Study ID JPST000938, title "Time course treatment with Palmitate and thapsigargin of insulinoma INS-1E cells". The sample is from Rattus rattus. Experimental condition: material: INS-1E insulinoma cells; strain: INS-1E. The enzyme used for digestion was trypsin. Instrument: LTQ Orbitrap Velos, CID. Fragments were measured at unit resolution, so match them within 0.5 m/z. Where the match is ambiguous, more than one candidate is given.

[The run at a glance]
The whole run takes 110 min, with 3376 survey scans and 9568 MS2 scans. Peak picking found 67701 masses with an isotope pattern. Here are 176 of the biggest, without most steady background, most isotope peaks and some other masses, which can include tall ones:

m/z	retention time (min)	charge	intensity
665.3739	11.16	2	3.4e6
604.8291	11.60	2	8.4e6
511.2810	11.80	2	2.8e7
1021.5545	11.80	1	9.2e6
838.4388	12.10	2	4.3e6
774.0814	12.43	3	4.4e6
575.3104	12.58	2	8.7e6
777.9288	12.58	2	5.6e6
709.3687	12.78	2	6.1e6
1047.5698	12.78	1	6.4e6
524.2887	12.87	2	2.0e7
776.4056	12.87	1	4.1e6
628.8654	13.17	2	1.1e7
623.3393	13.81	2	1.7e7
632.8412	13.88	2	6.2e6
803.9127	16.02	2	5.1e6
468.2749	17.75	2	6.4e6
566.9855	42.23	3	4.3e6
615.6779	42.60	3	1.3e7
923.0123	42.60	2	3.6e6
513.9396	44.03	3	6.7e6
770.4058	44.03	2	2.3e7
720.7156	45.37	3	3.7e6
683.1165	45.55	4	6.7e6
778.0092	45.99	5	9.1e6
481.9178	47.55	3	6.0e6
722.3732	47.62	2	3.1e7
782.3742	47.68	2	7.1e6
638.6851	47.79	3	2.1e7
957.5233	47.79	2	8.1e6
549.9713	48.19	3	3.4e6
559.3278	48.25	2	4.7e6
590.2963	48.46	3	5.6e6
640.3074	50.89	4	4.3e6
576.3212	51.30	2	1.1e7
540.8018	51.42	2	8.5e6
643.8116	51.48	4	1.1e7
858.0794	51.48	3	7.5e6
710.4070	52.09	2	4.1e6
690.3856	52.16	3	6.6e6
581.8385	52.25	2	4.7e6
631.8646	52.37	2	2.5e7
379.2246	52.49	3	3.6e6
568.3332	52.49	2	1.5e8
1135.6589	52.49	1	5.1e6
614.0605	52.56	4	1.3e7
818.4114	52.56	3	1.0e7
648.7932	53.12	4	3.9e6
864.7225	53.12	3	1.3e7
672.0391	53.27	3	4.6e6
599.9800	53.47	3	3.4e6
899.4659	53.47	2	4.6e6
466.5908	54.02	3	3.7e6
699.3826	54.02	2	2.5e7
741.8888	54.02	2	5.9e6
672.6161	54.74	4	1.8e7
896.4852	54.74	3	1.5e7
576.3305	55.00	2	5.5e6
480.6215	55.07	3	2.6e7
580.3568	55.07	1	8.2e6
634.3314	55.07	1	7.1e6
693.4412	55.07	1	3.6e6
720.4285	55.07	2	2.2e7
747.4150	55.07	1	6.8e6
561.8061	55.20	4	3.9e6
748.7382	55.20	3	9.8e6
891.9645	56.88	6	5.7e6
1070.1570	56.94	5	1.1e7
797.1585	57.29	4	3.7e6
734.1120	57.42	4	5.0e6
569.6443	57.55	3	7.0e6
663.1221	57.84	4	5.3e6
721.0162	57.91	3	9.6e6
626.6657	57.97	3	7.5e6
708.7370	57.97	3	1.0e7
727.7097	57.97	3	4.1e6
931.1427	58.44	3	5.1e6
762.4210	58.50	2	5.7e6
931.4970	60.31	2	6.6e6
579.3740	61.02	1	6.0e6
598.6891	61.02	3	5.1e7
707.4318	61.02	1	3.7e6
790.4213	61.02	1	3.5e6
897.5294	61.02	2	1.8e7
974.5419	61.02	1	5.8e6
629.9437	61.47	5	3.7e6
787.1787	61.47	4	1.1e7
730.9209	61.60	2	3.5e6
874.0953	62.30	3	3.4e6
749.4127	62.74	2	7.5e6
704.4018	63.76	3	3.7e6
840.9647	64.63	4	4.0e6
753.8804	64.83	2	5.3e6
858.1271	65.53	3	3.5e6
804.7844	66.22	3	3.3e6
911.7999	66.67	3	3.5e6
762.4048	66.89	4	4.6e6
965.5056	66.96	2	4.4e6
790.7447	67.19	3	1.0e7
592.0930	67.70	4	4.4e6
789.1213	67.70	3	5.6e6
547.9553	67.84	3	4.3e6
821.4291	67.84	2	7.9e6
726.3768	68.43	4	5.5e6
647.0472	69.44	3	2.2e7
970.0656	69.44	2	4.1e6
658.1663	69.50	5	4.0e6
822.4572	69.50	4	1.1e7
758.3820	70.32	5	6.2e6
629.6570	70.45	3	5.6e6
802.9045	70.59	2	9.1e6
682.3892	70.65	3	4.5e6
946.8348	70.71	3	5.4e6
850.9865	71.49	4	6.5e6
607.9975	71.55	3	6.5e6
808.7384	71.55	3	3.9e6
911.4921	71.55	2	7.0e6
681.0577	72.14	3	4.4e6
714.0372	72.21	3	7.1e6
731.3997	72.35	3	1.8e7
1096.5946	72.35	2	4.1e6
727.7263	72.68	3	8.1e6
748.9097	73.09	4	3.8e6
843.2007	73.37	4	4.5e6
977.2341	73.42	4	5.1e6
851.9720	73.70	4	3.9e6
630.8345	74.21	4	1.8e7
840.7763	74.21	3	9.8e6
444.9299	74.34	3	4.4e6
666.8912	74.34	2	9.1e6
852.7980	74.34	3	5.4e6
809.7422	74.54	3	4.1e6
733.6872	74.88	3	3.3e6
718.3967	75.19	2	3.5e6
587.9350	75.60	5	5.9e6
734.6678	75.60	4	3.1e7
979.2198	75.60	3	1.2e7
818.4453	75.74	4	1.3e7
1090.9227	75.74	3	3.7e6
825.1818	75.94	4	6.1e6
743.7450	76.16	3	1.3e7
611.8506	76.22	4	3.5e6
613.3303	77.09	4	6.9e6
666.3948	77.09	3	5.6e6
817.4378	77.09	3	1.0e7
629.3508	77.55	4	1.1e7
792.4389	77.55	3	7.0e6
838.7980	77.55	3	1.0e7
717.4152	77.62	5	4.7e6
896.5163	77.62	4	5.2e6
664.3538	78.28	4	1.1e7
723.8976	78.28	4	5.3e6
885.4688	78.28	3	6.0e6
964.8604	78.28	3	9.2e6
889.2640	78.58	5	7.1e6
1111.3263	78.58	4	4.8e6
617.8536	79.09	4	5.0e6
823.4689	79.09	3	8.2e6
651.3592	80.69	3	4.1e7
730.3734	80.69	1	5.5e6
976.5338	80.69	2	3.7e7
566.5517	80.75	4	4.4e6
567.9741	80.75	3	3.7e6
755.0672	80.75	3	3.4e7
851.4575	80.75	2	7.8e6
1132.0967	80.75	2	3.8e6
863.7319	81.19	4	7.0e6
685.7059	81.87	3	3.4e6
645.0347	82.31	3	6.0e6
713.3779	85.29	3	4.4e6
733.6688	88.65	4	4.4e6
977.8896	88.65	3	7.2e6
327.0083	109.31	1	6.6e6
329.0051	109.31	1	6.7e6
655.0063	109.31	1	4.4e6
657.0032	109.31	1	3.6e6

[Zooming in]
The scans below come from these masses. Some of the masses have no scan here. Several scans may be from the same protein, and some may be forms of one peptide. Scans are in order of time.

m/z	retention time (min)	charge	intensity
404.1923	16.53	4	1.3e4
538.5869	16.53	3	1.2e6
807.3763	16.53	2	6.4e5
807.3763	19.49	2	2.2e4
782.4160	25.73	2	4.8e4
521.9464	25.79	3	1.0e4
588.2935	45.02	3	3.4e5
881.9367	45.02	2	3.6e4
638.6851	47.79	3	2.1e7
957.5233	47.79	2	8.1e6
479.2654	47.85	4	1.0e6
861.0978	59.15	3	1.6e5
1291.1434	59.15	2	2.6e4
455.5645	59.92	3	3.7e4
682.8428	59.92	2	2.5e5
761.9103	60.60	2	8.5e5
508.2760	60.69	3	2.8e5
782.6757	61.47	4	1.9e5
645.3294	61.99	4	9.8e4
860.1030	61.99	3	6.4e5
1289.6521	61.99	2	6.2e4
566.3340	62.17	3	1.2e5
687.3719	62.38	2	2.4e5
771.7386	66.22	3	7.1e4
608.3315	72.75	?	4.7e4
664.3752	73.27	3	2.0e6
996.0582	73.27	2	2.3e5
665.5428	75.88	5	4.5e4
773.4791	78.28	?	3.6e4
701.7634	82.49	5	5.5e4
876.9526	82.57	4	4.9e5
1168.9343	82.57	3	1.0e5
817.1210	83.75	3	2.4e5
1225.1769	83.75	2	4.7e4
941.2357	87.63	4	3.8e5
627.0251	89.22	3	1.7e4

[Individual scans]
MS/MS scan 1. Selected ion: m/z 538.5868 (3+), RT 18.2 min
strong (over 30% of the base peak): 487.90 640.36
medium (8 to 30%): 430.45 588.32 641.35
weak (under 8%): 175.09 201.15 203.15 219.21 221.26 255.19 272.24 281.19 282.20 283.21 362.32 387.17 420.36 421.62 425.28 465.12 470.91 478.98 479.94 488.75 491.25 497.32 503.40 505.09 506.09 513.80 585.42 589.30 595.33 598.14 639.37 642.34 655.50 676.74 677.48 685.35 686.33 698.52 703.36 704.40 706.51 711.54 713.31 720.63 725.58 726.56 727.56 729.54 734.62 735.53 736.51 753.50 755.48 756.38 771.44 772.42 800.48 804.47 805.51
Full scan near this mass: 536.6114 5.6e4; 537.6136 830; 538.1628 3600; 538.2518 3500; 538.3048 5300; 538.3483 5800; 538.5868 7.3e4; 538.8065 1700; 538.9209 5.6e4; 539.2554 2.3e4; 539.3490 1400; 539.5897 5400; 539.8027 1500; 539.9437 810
Peptide: (+304.21)-GYDDRDYYSR [0.99]
Peaks accounted for:
175.09: y1
425.28: y3
588.32: y4
703.36: y5
430.45: y6(2+)
487.90: y7(2+)
362.32: b1
640.36: b3
755.48: b4
513.80: b6(2+)
685.35: y5-18
497.32: a2
589.30: y4 M+1
641.35: b3 M+1
686.33: y5-18 M+1
704.40: y5 M+1
756.38: b4 M+1

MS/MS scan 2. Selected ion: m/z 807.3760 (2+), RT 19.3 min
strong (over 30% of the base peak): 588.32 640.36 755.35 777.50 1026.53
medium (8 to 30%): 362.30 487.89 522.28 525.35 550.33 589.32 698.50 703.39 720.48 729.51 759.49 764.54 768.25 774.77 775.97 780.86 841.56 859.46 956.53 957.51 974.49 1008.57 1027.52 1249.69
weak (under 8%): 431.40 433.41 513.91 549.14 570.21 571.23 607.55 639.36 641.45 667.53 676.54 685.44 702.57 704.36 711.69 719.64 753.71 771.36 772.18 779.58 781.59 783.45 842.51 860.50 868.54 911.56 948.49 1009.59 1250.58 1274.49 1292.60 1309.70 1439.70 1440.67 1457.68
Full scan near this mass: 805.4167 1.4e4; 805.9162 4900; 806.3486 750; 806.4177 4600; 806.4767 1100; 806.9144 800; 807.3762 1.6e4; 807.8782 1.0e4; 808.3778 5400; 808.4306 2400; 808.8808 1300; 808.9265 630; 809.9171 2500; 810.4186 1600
The same neutral mass as scan 1, at another charge. Shared peaks include that scan's b1, b3, b4, y4, y5 and y7(2+).
Peptide: (+304.21)-GYDDRDYYSR [0.99]
Peaks accounted for:
588.32: y4
703.39: y5
859.46: y6
974.49: y7
487.89: y7(2+)
362.30: b1
525.35: b2
640.36: b3
755.35: b4
911.56: b5
1026.53: b6
1439.70: b9
720.48: b9(2+)
685.44: y5-18
956.53: y7-18
1008.57: b6-18
589.32: y4 M+1
641.45: b3 M+1
704.36: y5 M+1
860.50: y6 M+1
957.51: y7-18 M+1
1027.52: b6 M+1
1440.67: b9 M+1

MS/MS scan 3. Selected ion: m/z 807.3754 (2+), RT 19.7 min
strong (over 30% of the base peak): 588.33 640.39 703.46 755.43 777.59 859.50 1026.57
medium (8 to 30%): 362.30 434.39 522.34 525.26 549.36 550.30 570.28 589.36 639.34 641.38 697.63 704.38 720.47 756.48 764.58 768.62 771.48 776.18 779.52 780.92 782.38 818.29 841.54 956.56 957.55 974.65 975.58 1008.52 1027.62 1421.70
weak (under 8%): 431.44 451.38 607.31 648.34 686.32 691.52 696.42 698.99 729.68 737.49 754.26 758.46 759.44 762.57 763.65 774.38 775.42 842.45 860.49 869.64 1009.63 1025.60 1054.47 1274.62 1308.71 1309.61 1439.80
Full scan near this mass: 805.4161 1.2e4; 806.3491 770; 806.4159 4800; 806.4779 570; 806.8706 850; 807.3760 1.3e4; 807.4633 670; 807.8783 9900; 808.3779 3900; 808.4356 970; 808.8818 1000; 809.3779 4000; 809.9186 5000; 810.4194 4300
The same precursor as scan 2 and at about the same time. Shared peaks include that scan's b4, b6, b9, b9(2+), y4, y5, y6 and y7.
Peptide: (+304.21)-GYDDRDYYSR [0.99]
Peaks accounted for:
588.33: y4
703.46: y5
859.50: y6
974.65: y7
362.30: b1
525.26: b2
640.39: b3
755.43: b4
1026.57: b6
1439.80: b9
720.47: b9(2+)
570.28: y4-18
686.32: y5-17
841.54: y6-18
956.56: y7-18
737.49: b4-18
1008.52: b6-18
1421.70: b9-18
589.36: y4 M+1
641.38: b3 M+1
704.38: y5 M+1
756.48: b4 M+1
860.49: y6 M+1
975.58: y7 M+1
1027.62: b6 M+1

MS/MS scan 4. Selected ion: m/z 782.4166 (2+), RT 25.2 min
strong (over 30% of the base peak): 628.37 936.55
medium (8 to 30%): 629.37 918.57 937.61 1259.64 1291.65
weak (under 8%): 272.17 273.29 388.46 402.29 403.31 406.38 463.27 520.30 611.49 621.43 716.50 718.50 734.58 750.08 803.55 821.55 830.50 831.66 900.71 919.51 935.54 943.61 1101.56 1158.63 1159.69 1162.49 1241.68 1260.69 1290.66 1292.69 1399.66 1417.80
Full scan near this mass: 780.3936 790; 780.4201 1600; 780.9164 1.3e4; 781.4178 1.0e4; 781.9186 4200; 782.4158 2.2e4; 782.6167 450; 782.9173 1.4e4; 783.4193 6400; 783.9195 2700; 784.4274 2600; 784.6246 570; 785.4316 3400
Peptide: (+304.21)-TGGTLSDPEVQR [0.99]
Peaks accounted for:
402.29: y3
628.37: y5
1158.63: y11
621.43: b4
734.58: b5
821.55: b6
936.55: b7
611.49: y5-17
716.50: b5-18
803.55: b6-18
918.57: b7-18
403.31: y3 M+1
629.37: y5 M+1
919.51: b7-18 M+1
937.61: b7 M+1
1159.69: y11 M+1

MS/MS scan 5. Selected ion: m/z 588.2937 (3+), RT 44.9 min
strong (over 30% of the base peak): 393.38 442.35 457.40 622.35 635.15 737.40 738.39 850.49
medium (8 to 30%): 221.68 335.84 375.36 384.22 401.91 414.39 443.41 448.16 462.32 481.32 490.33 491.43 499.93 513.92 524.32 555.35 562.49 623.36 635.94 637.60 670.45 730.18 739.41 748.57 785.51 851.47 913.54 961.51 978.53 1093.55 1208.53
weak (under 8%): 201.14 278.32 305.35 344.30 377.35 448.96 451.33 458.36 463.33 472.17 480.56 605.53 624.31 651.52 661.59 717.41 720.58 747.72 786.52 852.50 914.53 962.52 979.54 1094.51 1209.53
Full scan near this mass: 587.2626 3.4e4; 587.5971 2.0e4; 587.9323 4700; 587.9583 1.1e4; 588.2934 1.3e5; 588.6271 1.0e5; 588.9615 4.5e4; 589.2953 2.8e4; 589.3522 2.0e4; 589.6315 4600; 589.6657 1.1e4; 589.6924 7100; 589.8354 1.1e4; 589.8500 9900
Peptide: (+304.21)-HLDDQLDC(+57.02)SSLR [0.99]
Peaks accounted for:
375.36: y3
462.32: y4
622.35: y5
737.40: y6
850.49: y7
978.53: y8
1093.55: y9
1208.53: y10
661.59: y11(2+)
442.35: b1
221.68: b1(2+)
555.35: b2
278.32: b2(2+)
670.45: b3
335.84: b3(2+)
785.51: b4
393.38: b4(2+)
913.54: b5
457.40: b5(2+)
513.92: b6(2+)
651.52: b8(2+)
961.51: y8-17
562.49: b7-18(2+)
414.39: a1
463.33: y4 M+1
623.36: y5 M+1
786.52: b4 M+1
851.47: y7 M+1
914.53: b5 M+1
962.52: y8-17 M+1
979.54: y8 M+1
1094.51: y9 M+1
1209.53: y10 M+1

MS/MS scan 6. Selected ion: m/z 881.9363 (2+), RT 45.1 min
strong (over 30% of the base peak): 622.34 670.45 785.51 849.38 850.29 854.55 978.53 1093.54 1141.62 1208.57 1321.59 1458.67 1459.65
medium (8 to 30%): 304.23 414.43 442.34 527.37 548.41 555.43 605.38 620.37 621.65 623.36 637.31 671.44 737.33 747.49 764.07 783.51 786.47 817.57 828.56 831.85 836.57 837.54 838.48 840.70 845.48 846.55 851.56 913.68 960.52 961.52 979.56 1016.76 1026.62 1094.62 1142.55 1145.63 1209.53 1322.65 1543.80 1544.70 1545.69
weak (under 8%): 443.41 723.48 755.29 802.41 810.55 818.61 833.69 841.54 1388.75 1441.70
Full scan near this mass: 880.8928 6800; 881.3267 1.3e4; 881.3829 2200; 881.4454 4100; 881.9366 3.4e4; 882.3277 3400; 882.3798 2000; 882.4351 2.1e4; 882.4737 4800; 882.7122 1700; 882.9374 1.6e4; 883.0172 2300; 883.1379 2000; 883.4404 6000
The same neutral mass as scan 5, at another charge and at about the same time. Recurring here: that scan's b2, b3, b4, y5, y6, y8, y9 and y10.
Peptide: (+304.21)-HLDDQLDC(+57.02)SSLR [0.99]
Peaks accounted for:
622.34: y5
737.33: y6
978.53: y8
1093.54: y9
1208.57: y10
1321.59: y11
442.34: b1
555.43: b2
670.45: b3
785.51: b4
1026.62: b6
1141.62: b7
1388.75: b9
960.52: y8-18
961.52: y8-17
1458.67: b10-17
414.43: a1
527.37: a2
443.41: b1 M+1
623.36: y5 M+1
671.44: b3 M+1
786.47: b4 M+1
979.56: y8 M+1
1094.62: y9 M+1
1142.55: b7 M+1
1209.53: y10 M+1
1322.65: y11 M+1
1459.65: b10-17 M+1

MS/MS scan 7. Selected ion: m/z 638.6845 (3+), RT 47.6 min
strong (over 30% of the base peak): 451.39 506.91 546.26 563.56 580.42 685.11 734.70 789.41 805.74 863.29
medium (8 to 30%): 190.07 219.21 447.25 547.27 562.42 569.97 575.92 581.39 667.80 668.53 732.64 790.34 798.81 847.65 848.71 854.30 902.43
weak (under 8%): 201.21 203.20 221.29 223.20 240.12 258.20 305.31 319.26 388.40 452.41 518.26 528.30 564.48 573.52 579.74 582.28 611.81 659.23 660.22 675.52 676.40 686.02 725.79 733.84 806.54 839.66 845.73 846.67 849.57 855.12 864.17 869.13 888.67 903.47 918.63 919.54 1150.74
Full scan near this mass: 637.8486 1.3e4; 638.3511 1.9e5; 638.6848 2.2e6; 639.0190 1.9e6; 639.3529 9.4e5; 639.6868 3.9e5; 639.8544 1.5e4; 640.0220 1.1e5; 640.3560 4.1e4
Peptide: (+42.01)-M(+15.99)EQVNELK(+304.21)EK(+304.21) [0.99]
Peaks accounted for:
451.39: y1
580.42: y2
506.91: y3(2+)
563.56: y4(2+)
685.11: y6(2+)
734.70: y7(2+)
798.81: y8(2+)
863.29: y9(2+)
575.92: y9(3+)
190.07: b1
319.26: b2
447.25: b3
546.26: b4
789.41: b6
902.43: b7
667.80: b8(2+)
732.64: b9(2+)
562.42: y2-18
854.30: y9-18(2+)
528.30: b4-18
518.26: a4
452.41: y1 M+1
547.27: b4 M+1
581.39: y2 M+1
790.34: b6 M+1
903.47: b7 M+1

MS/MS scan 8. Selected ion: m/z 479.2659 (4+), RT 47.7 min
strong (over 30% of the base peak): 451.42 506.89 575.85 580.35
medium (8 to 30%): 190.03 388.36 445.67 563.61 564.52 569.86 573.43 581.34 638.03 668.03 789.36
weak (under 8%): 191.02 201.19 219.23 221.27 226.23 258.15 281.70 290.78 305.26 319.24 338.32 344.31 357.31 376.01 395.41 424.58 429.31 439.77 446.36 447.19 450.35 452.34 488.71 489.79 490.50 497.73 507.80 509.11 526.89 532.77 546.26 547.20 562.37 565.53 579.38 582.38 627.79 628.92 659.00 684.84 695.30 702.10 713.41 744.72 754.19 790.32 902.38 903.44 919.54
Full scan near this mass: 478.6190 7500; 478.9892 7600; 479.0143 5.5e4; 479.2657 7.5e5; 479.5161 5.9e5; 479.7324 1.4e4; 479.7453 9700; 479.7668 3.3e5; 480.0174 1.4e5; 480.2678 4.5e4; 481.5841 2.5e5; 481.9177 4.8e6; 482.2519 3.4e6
The same neutral mass as scan 7, at another charge and at about the same time. The peaks in common include scan 7's b6, b7, b8(2+), y1, y2, y3(2+), y4(2+) and y9(3+).
Peptide: (+42.01)-M(+15.99)EQVNELK(+304.21)EK(+304.21) [0.99]
Peaks accounted for:
451.42: y1
580.35: y2
506.89: y3(2+)
563.61: y4(2+)
575.85: y9(3+)
190.03: b1
546.26: b4
789.36: b6
902.38: b7
668.03: b8(2+)
562.37: y2-18
452.34: y1 M+1
547.20: b4 M+1
581.34: y2 M+1
790.32: b6 M+1
903.44: b7 M+1

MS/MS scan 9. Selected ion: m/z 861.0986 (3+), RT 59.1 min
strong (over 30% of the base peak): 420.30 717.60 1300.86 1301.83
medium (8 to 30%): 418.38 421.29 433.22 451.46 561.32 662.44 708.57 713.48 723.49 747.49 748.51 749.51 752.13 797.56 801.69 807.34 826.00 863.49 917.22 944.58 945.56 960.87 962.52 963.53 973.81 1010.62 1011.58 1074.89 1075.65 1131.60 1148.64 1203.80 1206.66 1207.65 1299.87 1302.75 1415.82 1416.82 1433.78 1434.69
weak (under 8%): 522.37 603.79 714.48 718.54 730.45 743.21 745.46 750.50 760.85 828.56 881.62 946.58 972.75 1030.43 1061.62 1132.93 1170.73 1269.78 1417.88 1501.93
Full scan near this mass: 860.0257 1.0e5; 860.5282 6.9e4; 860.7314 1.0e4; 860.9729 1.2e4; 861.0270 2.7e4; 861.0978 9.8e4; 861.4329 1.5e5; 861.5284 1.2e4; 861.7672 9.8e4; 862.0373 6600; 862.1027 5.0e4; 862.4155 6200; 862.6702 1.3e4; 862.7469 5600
Peptide: (+304.21)-LSGDGM(+15.99)EPVNISVVNSTGANGSR [0.99]
Peaks accounted for:
433.22: y4
561.32: y6
662.44: y7
863.49: y9
962.52: y10
1061.62: y11
1148.64: y12
418.38: b1
881.62: b6
1206.66: b9
1433.78: b11
717.60: b11(2+)
760.85: b12(2+)
917.22: b15(2+)
960.87: b16(2+)
945.56: y10-17
522.37: y11-18(2+)
1131.60: y12-17
1415.82: b11-18
708.57: b11-18(2+)
752.13: b12-18(2+)
801.69: b13-18(2+)
1010.62: b7 or y20(2+)
946.58: y10-17 M+1
963.53: y10 M+1
1207.65: b9 M+1
1416.82: b11-18 M+1
1434.69: b11 M+1

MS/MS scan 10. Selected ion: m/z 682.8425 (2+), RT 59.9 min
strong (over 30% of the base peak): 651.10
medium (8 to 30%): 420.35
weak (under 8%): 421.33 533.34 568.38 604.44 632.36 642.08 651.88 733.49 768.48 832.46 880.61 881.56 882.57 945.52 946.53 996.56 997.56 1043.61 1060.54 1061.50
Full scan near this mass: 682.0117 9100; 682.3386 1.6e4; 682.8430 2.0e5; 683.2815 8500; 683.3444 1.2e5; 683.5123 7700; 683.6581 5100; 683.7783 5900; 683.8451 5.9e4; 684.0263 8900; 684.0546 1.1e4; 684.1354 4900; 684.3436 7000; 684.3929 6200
Peptide: (+304.21)-DLAEFYM(+15.99)R [0.90]
Peaks accounted for:
945.52: y7
420.35: b1
604.44: b3
733.49: b4
880.61: b5
1043.61: b6
421.33: b1 M+1
946.53: y7 M+1

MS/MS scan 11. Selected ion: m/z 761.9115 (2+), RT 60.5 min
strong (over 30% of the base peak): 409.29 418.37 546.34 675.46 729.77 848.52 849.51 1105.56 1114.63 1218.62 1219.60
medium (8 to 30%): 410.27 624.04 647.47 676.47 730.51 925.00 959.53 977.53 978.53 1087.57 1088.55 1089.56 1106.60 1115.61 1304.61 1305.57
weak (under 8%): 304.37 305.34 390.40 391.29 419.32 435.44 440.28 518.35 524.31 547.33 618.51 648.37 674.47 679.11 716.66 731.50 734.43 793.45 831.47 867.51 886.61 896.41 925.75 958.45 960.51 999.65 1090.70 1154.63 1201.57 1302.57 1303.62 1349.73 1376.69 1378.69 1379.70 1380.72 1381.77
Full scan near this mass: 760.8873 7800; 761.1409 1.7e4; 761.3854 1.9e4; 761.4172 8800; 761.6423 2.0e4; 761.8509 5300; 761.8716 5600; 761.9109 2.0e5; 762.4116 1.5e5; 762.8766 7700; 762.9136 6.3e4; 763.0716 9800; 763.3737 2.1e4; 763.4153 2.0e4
Peptide: (+304.21)-LQEPNLDFSR [0.99]
Peaks accounted for:
409.29: y3
524.31: y4
848.52: y7
977.53: y8
1105.56: y9
418.37: b1
546.34: b2
675.46: b3
886.61: b5
999.65: b6
1114.63: b7
734.43: y6-17
831.47: y7-17
959.53: y8-18
1087.57: y9-18
1088.55: y9-17
390.40: a1
518.35: a2
647.47: a3
410.27: y3 M+1
419.32: b1 M+1
547.33: b2 M+1
676.47: b3 M+1
849.51: y7 M+1
978.53: y8 M+1
1089.56: y9-17 M+1
1106.60: y9 M+1
1115.61: b7 M+1

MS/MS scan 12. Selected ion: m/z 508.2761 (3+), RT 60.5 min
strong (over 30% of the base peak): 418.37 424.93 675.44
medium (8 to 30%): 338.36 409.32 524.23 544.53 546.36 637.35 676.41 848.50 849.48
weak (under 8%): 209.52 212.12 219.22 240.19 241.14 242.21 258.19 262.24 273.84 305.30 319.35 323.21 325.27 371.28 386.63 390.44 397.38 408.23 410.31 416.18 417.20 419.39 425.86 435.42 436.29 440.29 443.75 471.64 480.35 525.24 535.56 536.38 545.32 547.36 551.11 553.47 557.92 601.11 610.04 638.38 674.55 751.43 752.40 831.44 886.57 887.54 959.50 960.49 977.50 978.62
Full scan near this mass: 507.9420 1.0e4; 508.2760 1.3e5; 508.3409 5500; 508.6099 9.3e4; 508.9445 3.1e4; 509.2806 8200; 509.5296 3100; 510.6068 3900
The same neutral mass as scan 11, in a different charge state and at about the same time. The peaks in common include that scan's b1, b2, b3, b5, y3, y4, y7 and y8.
Peptide: (+304.21)-LQEPNLDFSR [0.99]
Peaks accounted for:
262.24: y2
409.32: y3
524.23: y4
637.35: y5
751.43: y6
848.50: y7
424.93: y7(2+)
977.50: y8
553.47: y9(2+)
418.37: b1
546.36: b2
675.44: b3
338.36: b3(2+)
886.57: b5
443.75: b5(2+)
557.92: b7(2+)
960.49: y8-17
480.35: y8-18(2+)
544.53: y9-18(2+)
410.31: y3 M+1
419.39: b1 M+1
525.24: y4 M+1
547.36: b2 M+1
638.38: y5 M+1
676.41: b3 M+1
752.40: y6 M+1
849.48: y7 M+1
887.54: b5 M+1
978.62: y8 M+1

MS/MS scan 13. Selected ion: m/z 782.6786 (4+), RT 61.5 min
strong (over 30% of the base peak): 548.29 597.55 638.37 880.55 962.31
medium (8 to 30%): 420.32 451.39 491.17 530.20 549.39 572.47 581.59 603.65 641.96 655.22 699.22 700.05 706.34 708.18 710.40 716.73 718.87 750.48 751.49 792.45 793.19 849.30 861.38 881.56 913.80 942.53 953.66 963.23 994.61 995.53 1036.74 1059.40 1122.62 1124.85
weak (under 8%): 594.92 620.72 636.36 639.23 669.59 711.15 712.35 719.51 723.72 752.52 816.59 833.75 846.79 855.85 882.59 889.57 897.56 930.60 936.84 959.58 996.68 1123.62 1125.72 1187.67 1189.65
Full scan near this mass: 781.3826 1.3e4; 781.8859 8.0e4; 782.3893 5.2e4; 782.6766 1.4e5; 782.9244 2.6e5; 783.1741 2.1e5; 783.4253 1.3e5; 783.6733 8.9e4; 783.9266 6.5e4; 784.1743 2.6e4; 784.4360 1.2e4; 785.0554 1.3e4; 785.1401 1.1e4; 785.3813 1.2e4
Peptide: (+304.21)-DAM(+15.99)LENQT(-18.01)PELFQDVNK(+304.21)PK(+304.21) [0.90]
Peaks accounted for:
451.39: y1
597.55: y5(2+)
655.22: y6(2+)
849.30: y9(2+)
913.80: y10(2+)
962.31: y11(2+)
641.96: y11(3+)
1124.85: y14(2+)
750.48: y14(3+)
420.32: b1
638.37: b3
751.49: b4
880.55: b5
1122.62: b7
716.73: b10(2+)
1187.67: b8-18
548.29: y2 or y4(2+)
994.61: b6 or y12-18(2+)
639.23: b3 M+1
752.52: b4 M+1
881.56: b5 M+1
1123.62: b7 M+1

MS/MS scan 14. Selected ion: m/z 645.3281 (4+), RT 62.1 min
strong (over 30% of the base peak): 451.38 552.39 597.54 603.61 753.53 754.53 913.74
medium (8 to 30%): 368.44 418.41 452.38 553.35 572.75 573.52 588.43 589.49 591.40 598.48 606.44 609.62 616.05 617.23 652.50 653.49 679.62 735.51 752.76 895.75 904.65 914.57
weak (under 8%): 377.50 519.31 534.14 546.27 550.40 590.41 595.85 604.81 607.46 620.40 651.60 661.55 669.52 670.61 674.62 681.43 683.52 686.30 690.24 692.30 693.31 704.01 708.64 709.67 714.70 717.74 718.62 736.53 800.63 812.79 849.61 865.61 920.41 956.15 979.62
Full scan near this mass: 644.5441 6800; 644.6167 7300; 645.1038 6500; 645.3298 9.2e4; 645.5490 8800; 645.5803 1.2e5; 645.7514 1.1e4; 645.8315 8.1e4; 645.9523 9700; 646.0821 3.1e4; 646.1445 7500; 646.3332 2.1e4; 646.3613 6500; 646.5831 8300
Peptide: (+304.21)-ITSFPESESYSYETTTK(+304.21) [0.99]
Peaks accounted for:
451.38: y1
552.39: y2
653.49: y3
754.53: y4
800.63: y11(2+)
913.74: y13(2+)
418.41: b1
519.31: b2
606.44: b3
753.53: b4
979.62: b6
588.43: b3-18
735.51: b4-18
452.38: y1 M+1
553.35: y2 M+1
607.46: b3 M+1

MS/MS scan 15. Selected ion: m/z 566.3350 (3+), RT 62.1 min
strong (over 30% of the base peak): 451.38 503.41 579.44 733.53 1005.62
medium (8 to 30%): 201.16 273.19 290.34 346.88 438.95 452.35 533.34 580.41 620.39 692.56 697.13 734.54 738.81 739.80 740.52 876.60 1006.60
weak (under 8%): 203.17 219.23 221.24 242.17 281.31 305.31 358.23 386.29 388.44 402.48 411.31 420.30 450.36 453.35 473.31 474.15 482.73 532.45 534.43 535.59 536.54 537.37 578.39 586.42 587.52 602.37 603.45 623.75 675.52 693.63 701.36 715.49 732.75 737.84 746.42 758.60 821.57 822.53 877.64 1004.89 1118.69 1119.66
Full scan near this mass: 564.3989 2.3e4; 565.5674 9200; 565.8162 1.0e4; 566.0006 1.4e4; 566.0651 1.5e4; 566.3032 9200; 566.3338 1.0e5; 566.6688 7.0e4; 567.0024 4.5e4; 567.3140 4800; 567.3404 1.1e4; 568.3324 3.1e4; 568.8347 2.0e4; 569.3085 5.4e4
Peptide: (+304.21)-C(+57.02)LRSPSIQK(+304.21) [0.60]; or another sequence or form [0.40]
Peaks accounted for:
451.38: y1
579.44: y2
290.34: y2(2+)
692.56: y3
346.88: y3(2+)
876.60: y5
438.95: y5(2+)
578.39: b2
821.57: b4
411.31: b4(2+)
1005.62: b6
503.41: b6(2+)
1118.69: b7
675.52: y3-17
452.35: y1 M+1
580.41: y2 M+1
693.63: y3 M+1
822.53: b4 M+1
877.64: y5 M+1
1006.60: b6 M+1

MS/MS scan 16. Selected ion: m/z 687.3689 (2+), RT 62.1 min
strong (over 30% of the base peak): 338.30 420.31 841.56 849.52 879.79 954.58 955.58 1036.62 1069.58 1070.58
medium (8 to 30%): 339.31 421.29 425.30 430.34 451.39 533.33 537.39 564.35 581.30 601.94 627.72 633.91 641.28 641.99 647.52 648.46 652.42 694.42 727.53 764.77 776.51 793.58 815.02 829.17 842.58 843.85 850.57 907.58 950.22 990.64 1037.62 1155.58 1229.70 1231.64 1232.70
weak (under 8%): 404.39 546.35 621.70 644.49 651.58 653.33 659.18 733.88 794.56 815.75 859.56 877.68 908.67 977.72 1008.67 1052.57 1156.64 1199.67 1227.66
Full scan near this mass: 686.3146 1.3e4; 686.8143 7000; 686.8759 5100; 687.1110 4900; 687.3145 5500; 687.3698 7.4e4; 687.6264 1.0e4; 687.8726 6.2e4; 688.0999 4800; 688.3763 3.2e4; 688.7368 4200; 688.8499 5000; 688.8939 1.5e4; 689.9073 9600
Peptide: (+304.21)-DLFINEYR [0.99]
Peaks accounted for:
338.30: y2
581.30: y4
694.42: y5
841.56: y6
954.58: y7
420.31: b1
533.33: b2
793.58: b4
907.58: b5
1036.62: b6
1199.67: b7
564.35: y4-17
652.42: a3
1008.67: a6
794.56: b4 M+1
842.58: y6 M+1
908.67: b5 M+1
955.58: y7 M+1
1037.62: b6 M+1

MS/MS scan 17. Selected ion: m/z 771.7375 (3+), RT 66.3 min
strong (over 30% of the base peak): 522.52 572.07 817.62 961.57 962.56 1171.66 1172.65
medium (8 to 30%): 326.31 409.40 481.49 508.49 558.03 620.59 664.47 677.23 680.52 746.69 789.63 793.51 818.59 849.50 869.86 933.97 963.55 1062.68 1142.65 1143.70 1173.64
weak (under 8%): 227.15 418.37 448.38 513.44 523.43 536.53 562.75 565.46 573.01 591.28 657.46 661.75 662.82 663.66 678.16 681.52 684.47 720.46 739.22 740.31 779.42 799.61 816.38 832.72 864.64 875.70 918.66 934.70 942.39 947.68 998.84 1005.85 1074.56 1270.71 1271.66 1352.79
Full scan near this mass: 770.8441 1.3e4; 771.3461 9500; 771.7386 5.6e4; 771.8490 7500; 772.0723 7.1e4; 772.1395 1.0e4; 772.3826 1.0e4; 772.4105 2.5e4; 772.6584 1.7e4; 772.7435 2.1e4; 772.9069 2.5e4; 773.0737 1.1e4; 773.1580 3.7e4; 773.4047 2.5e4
Peptide: (+304.21)-LFDHPEVPIPAESESVSR [0.99]
Peaks accounted for:
448.38: y4
664.47: y6
793.51: y7
864.64: y8
961.57: y9
481.49: y9(2+)
1074.56: y10
1171.66: y11
1270.71: y12
418.37: b1
565.46: b2
680.52: b3
409.40: b4(2+)
522.52: b6(2+)
1142.65: b7
572.07: b7(2+)
620.59: b8(2+)
1352.79: b9
677.23: b9(2+)
933.97: b14(2+)
799.61: b4-18
789.63: a4
817.62: y15(2+) or b4
681.52: b3 M+1
962.56: y9 M+1
1143.70: b7 M+1
1172.65: y11 M+1
1271.66: y12 M+1

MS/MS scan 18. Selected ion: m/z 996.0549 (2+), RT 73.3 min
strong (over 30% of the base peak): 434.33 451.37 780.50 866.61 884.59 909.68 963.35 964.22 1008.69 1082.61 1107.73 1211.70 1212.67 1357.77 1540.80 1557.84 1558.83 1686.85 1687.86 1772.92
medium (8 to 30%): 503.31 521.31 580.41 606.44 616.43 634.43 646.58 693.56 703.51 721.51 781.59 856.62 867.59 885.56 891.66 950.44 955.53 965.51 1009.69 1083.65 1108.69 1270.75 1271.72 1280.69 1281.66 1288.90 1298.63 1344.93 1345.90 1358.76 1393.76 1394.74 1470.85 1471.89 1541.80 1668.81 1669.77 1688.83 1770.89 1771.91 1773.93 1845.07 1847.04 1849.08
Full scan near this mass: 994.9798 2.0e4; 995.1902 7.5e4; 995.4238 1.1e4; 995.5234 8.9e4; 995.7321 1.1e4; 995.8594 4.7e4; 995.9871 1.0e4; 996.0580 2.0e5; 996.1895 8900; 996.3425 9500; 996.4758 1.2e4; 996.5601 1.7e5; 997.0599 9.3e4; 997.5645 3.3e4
Peptide: (+304.21)-ESLSYVVESIEK(+304.21) [0.99]
Peaks accounted for:
451.37: y1
580.41: y2
693.56: y3
780.50: y4
909.68: y5
1008.69: y6
1107.73: y7
1270.75: y8
1357.77: y9
1470.85: y10
1557.84: y11
434.33: b1
521.31: b2
634.43: b3
721.51: b4
884.59: b5
1082.61: b7
1211.70: b8
1298.63: b9
1540.80: b11
503.31: b2-18
616.43: b3-18
703.51: b4-18
965.51: b6-18
1280.69: b9-18
1393.76: b10-18
606.44: a3
856.62: a5
781.59: y4 M+1
885.56: b5 M+1
1009.69: y6 M+1
1083.65: b7 M+1
1108.69: y7 M+1
1212.67: b8 M+1
1271.72: y8 M+1
1281.66: b9-18 M+1
1358.76: y9 M+1
1394.74: b10-18 M+1
1471.89: y10 M+1
1541.80: b11 M+1
1558.83: y11 M+1

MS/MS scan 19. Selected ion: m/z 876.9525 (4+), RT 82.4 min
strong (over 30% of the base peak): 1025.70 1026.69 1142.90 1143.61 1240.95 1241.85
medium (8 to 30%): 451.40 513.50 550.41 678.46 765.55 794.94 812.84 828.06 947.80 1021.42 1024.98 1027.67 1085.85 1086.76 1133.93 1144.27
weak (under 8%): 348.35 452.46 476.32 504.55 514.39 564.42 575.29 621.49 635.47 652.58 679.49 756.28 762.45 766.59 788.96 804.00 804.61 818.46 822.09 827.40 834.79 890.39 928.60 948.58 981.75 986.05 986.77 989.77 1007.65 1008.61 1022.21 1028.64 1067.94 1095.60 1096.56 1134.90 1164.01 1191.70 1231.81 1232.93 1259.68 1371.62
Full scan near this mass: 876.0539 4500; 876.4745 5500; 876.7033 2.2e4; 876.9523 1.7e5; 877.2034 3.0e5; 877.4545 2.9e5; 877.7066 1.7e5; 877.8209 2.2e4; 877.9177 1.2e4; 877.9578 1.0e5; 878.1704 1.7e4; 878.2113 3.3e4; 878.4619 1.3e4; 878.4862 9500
Peptide: (+304.21)-ESYPVFYLFRDGDFENPVPYSGAVK(+304.21) [0.99]
Peaks accounted for:
451.40: y1
550.41: y2
621.49: y3
678.46: y4
765.55: y5
928.60: y6
1025.70: y7
513.50: y7(2+)
1024.98: y24(3+)
804.00: b10(2+)
947.80: b13(2+)
1021.42: b14(2+)
1085.85: b15(2+)
1142.90: b16(2+)
1240.95: b18(2+)
1007.65: y7-18
1008.61: y7-17
1133.93: b16-18(2+) or b16-17(2+)
452.46: y1 M+1
679.49: y4 M+1
766.59: y5 M+1
1026.69: y7 M+1

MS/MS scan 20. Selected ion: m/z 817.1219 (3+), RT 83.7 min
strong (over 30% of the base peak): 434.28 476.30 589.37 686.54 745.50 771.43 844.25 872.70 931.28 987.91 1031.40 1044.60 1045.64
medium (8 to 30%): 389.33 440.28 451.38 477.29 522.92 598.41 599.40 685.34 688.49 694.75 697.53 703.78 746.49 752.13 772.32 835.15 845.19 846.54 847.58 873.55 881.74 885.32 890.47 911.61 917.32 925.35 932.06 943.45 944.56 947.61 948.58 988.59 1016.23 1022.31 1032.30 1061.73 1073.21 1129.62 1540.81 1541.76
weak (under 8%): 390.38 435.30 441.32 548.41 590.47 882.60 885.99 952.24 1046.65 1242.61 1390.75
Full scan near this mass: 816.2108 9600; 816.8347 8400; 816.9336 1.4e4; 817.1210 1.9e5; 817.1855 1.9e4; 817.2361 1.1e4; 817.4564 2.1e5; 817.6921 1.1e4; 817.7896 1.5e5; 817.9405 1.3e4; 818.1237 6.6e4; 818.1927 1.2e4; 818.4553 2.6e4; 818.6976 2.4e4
Peptide: (+304.21)-EPPTDVTPTFLTTGVLSTLR [0.99]
Peaks accounted for:
389.33: y3
476.30: y4
589.37: y5
688.49: y6
745.50: y7
846.54: y8
947.61: y9
703.78: y13(2+)
911.61: y17(2+)
434.28: b1
943.45: b6
1044.60: b7
1242.61: b9
752.13: b11(2+)
881.74: b14(2+)
931.28: b15(2+)
987.91: b16(2+)
1031.40: b17(2+)
686.54: b10-18(2+)
844.25: b13-18(2+)
872.70: b14-18(2+)
1022.31: b17-18(2+)
390.38: y3 M+1
435.30: b1 M+1
477.29: y4 M+1
590.47: y5 M+1
746.49: y7 M+1
847.58: y8 M+1
944.56: b6 M+1
948.58: y9 M+1
1045.64: b7 M+1

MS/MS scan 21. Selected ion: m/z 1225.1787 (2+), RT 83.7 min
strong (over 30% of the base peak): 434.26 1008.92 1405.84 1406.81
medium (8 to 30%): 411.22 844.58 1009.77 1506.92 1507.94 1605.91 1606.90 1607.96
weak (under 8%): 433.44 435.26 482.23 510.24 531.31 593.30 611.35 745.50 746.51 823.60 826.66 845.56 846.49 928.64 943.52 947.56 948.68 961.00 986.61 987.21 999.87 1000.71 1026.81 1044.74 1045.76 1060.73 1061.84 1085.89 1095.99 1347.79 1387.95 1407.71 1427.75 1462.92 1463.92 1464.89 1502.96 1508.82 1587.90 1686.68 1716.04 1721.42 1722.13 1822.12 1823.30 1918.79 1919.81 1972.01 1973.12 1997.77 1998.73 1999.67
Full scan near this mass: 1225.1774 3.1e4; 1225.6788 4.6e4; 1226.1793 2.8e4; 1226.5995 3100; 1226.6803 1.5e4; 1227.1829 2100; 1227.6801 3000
The same neutral mass as scan 20, in a different charge state and at about the same time. Recurring here: scan 20's b1, b6, b7, y7 and y9.
Peptide: (+304.21)-EPPTDVTPTFLTTGVLSTLR [0.99]
Peaks accounted for:
745.50: y7
947.56: y9
1060.73: y10
1405.84: y13
1506.92: y14
1605.91: y15
1822.12: y17
1008.92: y19(2+)
434.26: b1
531.31: b2
844.58: b5
943.52: b6
1044.74: b7
1387.95: y13-18
1587.90: y15-18
611.35: b3-17
435.26: b1 M+1
845.56: b5 M+1
948.68: y9 M+1
1045.76: b7 M+1
1406.81: y13 M+1
1507.94: y14 M+1
1606.90: y15 M+1
1823.30: y17 M+1

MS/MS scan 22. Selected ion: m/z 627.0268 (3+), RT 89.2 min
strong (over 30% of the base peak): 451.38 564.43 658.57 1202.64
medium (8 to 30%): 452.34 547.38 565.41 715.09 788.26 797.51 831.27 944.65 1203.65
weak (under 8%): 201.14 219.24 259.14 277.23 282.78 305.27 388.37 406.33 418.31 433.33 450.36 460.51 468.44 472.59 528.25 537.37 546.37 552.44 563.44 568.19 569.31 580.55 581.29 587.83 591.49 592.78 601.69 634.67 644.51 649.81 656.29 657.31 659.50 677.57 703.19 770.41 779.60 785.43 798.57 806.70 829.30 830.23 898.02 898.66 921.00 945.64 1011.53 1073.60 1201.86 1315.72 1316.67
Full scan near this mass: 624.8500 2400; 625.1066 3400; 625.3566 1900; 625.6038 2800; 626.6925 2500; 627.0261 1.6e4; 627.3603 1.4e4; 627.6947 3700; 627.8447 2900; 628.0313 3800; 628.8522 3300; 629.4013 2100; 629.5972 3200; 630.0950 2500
Peptide: (+304.21)-LESYFEELLK(+304.21) [0.99]
Peaks accounted for:
451.38: y1
564.43: y2
677.57: y3
806.70: y4
418.31: b1
547.38: b2
797.51: b4
944.65: b5
1073.60: b6
537.37: b6(2+)
1202.64: b7
1315.72: b8
658.57: b8(2+)
715.09: b9(2+)
546.37: y2-18
452.34: y1 M+1
565.41: y2 M+1
798.57: b4 M+1
945.64: b5 M+1
1203.65: b7 M+1
1316.67: b8 M+1

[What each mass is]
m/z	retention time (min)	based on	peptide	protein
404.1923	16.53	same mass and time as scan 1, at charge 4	(+304.21)-GYDDRDYYSR	Tra2b
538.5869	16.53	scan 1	(+304.21)-GYDDRDYYSR	Tra2b
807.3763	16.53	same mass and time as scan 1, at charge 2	(+304.21)-GYDDRDYYSR	Tra2b
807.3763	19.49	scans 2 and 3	(+304.21)-GYDDRDYYSR	Tra2b
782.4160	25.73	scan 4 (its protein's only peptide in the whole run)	(+304.21)-TGGTLSDPEVQR	Dennd1a (rests on one peptide)
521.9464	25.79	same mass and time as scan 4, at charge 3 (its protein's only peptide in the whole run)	(+304.21)-TGGTLSDPEVQR	Dennd1a (rests on one peptide)
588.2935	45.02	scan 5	(+304.21)-HLDDQLDC(+57.02)SSLR	Trappc10
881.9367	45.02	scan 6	(+304.21)-HLDDQLDC(+57.02)SSLR	Trappc10
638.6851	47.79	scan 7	(+42.01)-M(+15.99)EQVNELK(+304.21)EK(+304.21)	Stip1
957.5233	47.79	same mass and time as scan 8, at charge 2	(+42.01)-M(+15.99)EQVNELK(+304.21)EK(+304.21)	Stip1
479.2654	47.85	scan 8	(+42.01)-M(+15.99)EQVNELK(+304.21)EK(+304.21)	Stip1
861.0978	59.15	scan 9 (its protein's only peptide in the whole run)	(+304.21)-LSGDGM(+15.99)EPVNISVVNSTGANGSR	Krt7 (or a close relative) (rests on one peptide)
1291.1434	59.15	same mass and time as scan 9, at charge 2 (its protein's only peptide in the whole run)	(+304.21)-LSGDGM(+15.99)EPVNISVVNSTGANGSR	Krt7 (or a close relative) (rests on one peptide)
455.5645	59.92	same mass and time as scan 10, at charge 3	(+304.21)-DLAEFYM(+15.99)R	Trappc10
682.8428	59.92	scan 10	(+304.21)-DLAEFYM(+15.99)R	Trappc10
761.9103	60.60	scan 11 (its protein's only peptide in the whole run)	(+304.21)-LQEPNLDFSR	Nup205 (rests on one peptide)
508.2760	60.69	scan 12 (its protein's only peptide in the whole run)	(+304.21)-LQEPNLDFSR	Nup205 (rests on one peptide)
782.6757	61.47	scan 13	(+304.21)-DAM(+15.99)LENQT(-18.01)PELFQDVNK(+304.21)PK(+304.21)	Fasn
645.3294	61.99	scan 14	(+304.21)-ITSFPESESYSYETTTK(+304.21)	Map1b
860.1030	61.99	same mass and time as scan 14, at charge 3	(+304.21)-ITSFPESESYSYETTTK(+304.21)	Map1b
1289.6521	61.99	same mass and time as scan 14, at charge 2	(+304.21)-ITSFPESESYSYETTTK(+304.21)	Map1b
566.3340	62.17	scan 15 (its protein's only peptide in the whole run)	(+304.21)-C(+57.02)LRSPSIQK(+304.21) (uncertain)	Spon1, if the peptide is right (rests on one peptide)
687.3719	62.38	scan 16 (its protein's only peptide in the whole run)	(+304.21)-DLFINEYR	Anapc2 (rests on one peptide)
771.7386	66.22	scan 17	(+304.21)-LFDHPEVPIPAESESVSR	Fasn
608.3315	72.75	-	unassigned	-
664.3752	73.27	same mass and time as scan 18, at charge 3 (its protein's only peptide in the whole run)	(+304.21)-ESLSYVVESIEK(+304.21)	Arhgap35 (rests on one peptide)
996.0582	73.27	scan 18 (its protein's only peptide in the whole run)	(+304.21)-ESLSYVVESIEK(+304.21)	Arhgap35 (rests on one peptide)
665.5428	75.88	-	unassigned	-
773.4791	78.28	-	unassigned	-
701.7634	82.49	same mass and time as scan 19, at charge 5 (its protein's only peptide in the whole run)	(+304.21)-ESYPVFYLFRDGDFENPVPYSGAVK(+304.21)	Erp29 (rests on one peptide)
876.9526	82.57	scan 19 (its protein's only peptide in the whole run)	(+304.21)-ESYPVFYLFRDGDFENPVPYSGAVK(+304.21)	Erp29 (rests on one peptide)
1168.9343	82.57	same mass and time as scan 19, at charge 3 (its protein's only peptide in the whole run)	(+304.21)-ESYPVFYLFRDGDFENPVPYSGAVK(+304.21)	Erp29 (rests on one peptide)
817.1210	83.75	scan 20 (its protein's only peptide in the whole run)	(+304.21)-EPPTDVTPTFLTTGVLSTLR	Gmps (rests on one peptide)
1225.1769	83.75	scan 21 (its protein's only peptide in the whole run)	(+304.21)-EPPTDVTPTFLTTGVLSTLR	Gmps (rests on one peptide)
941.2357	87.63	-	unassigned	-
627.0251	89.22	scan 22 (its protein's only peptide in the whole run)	(+304.21)-LESYFEELLK(+304.21)	Trim24 (rests on one peptide)

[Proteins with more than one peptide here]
- Scans 5, 6 and 10: 2 peptides of Trafficking protein particle complex subunit 10 (Trappc10, F1MAQ4, Rattus norvegicus). These scans cover residues 484-491 and 1194-1205 of its 1259 residues.
- Scans 13 and 17: 2 peptides of Fatty acid synthase (Fasn, P12785, Rattus norvegicus). These scans cover residues 968-985 and 1971-1989 of its 2505 residues.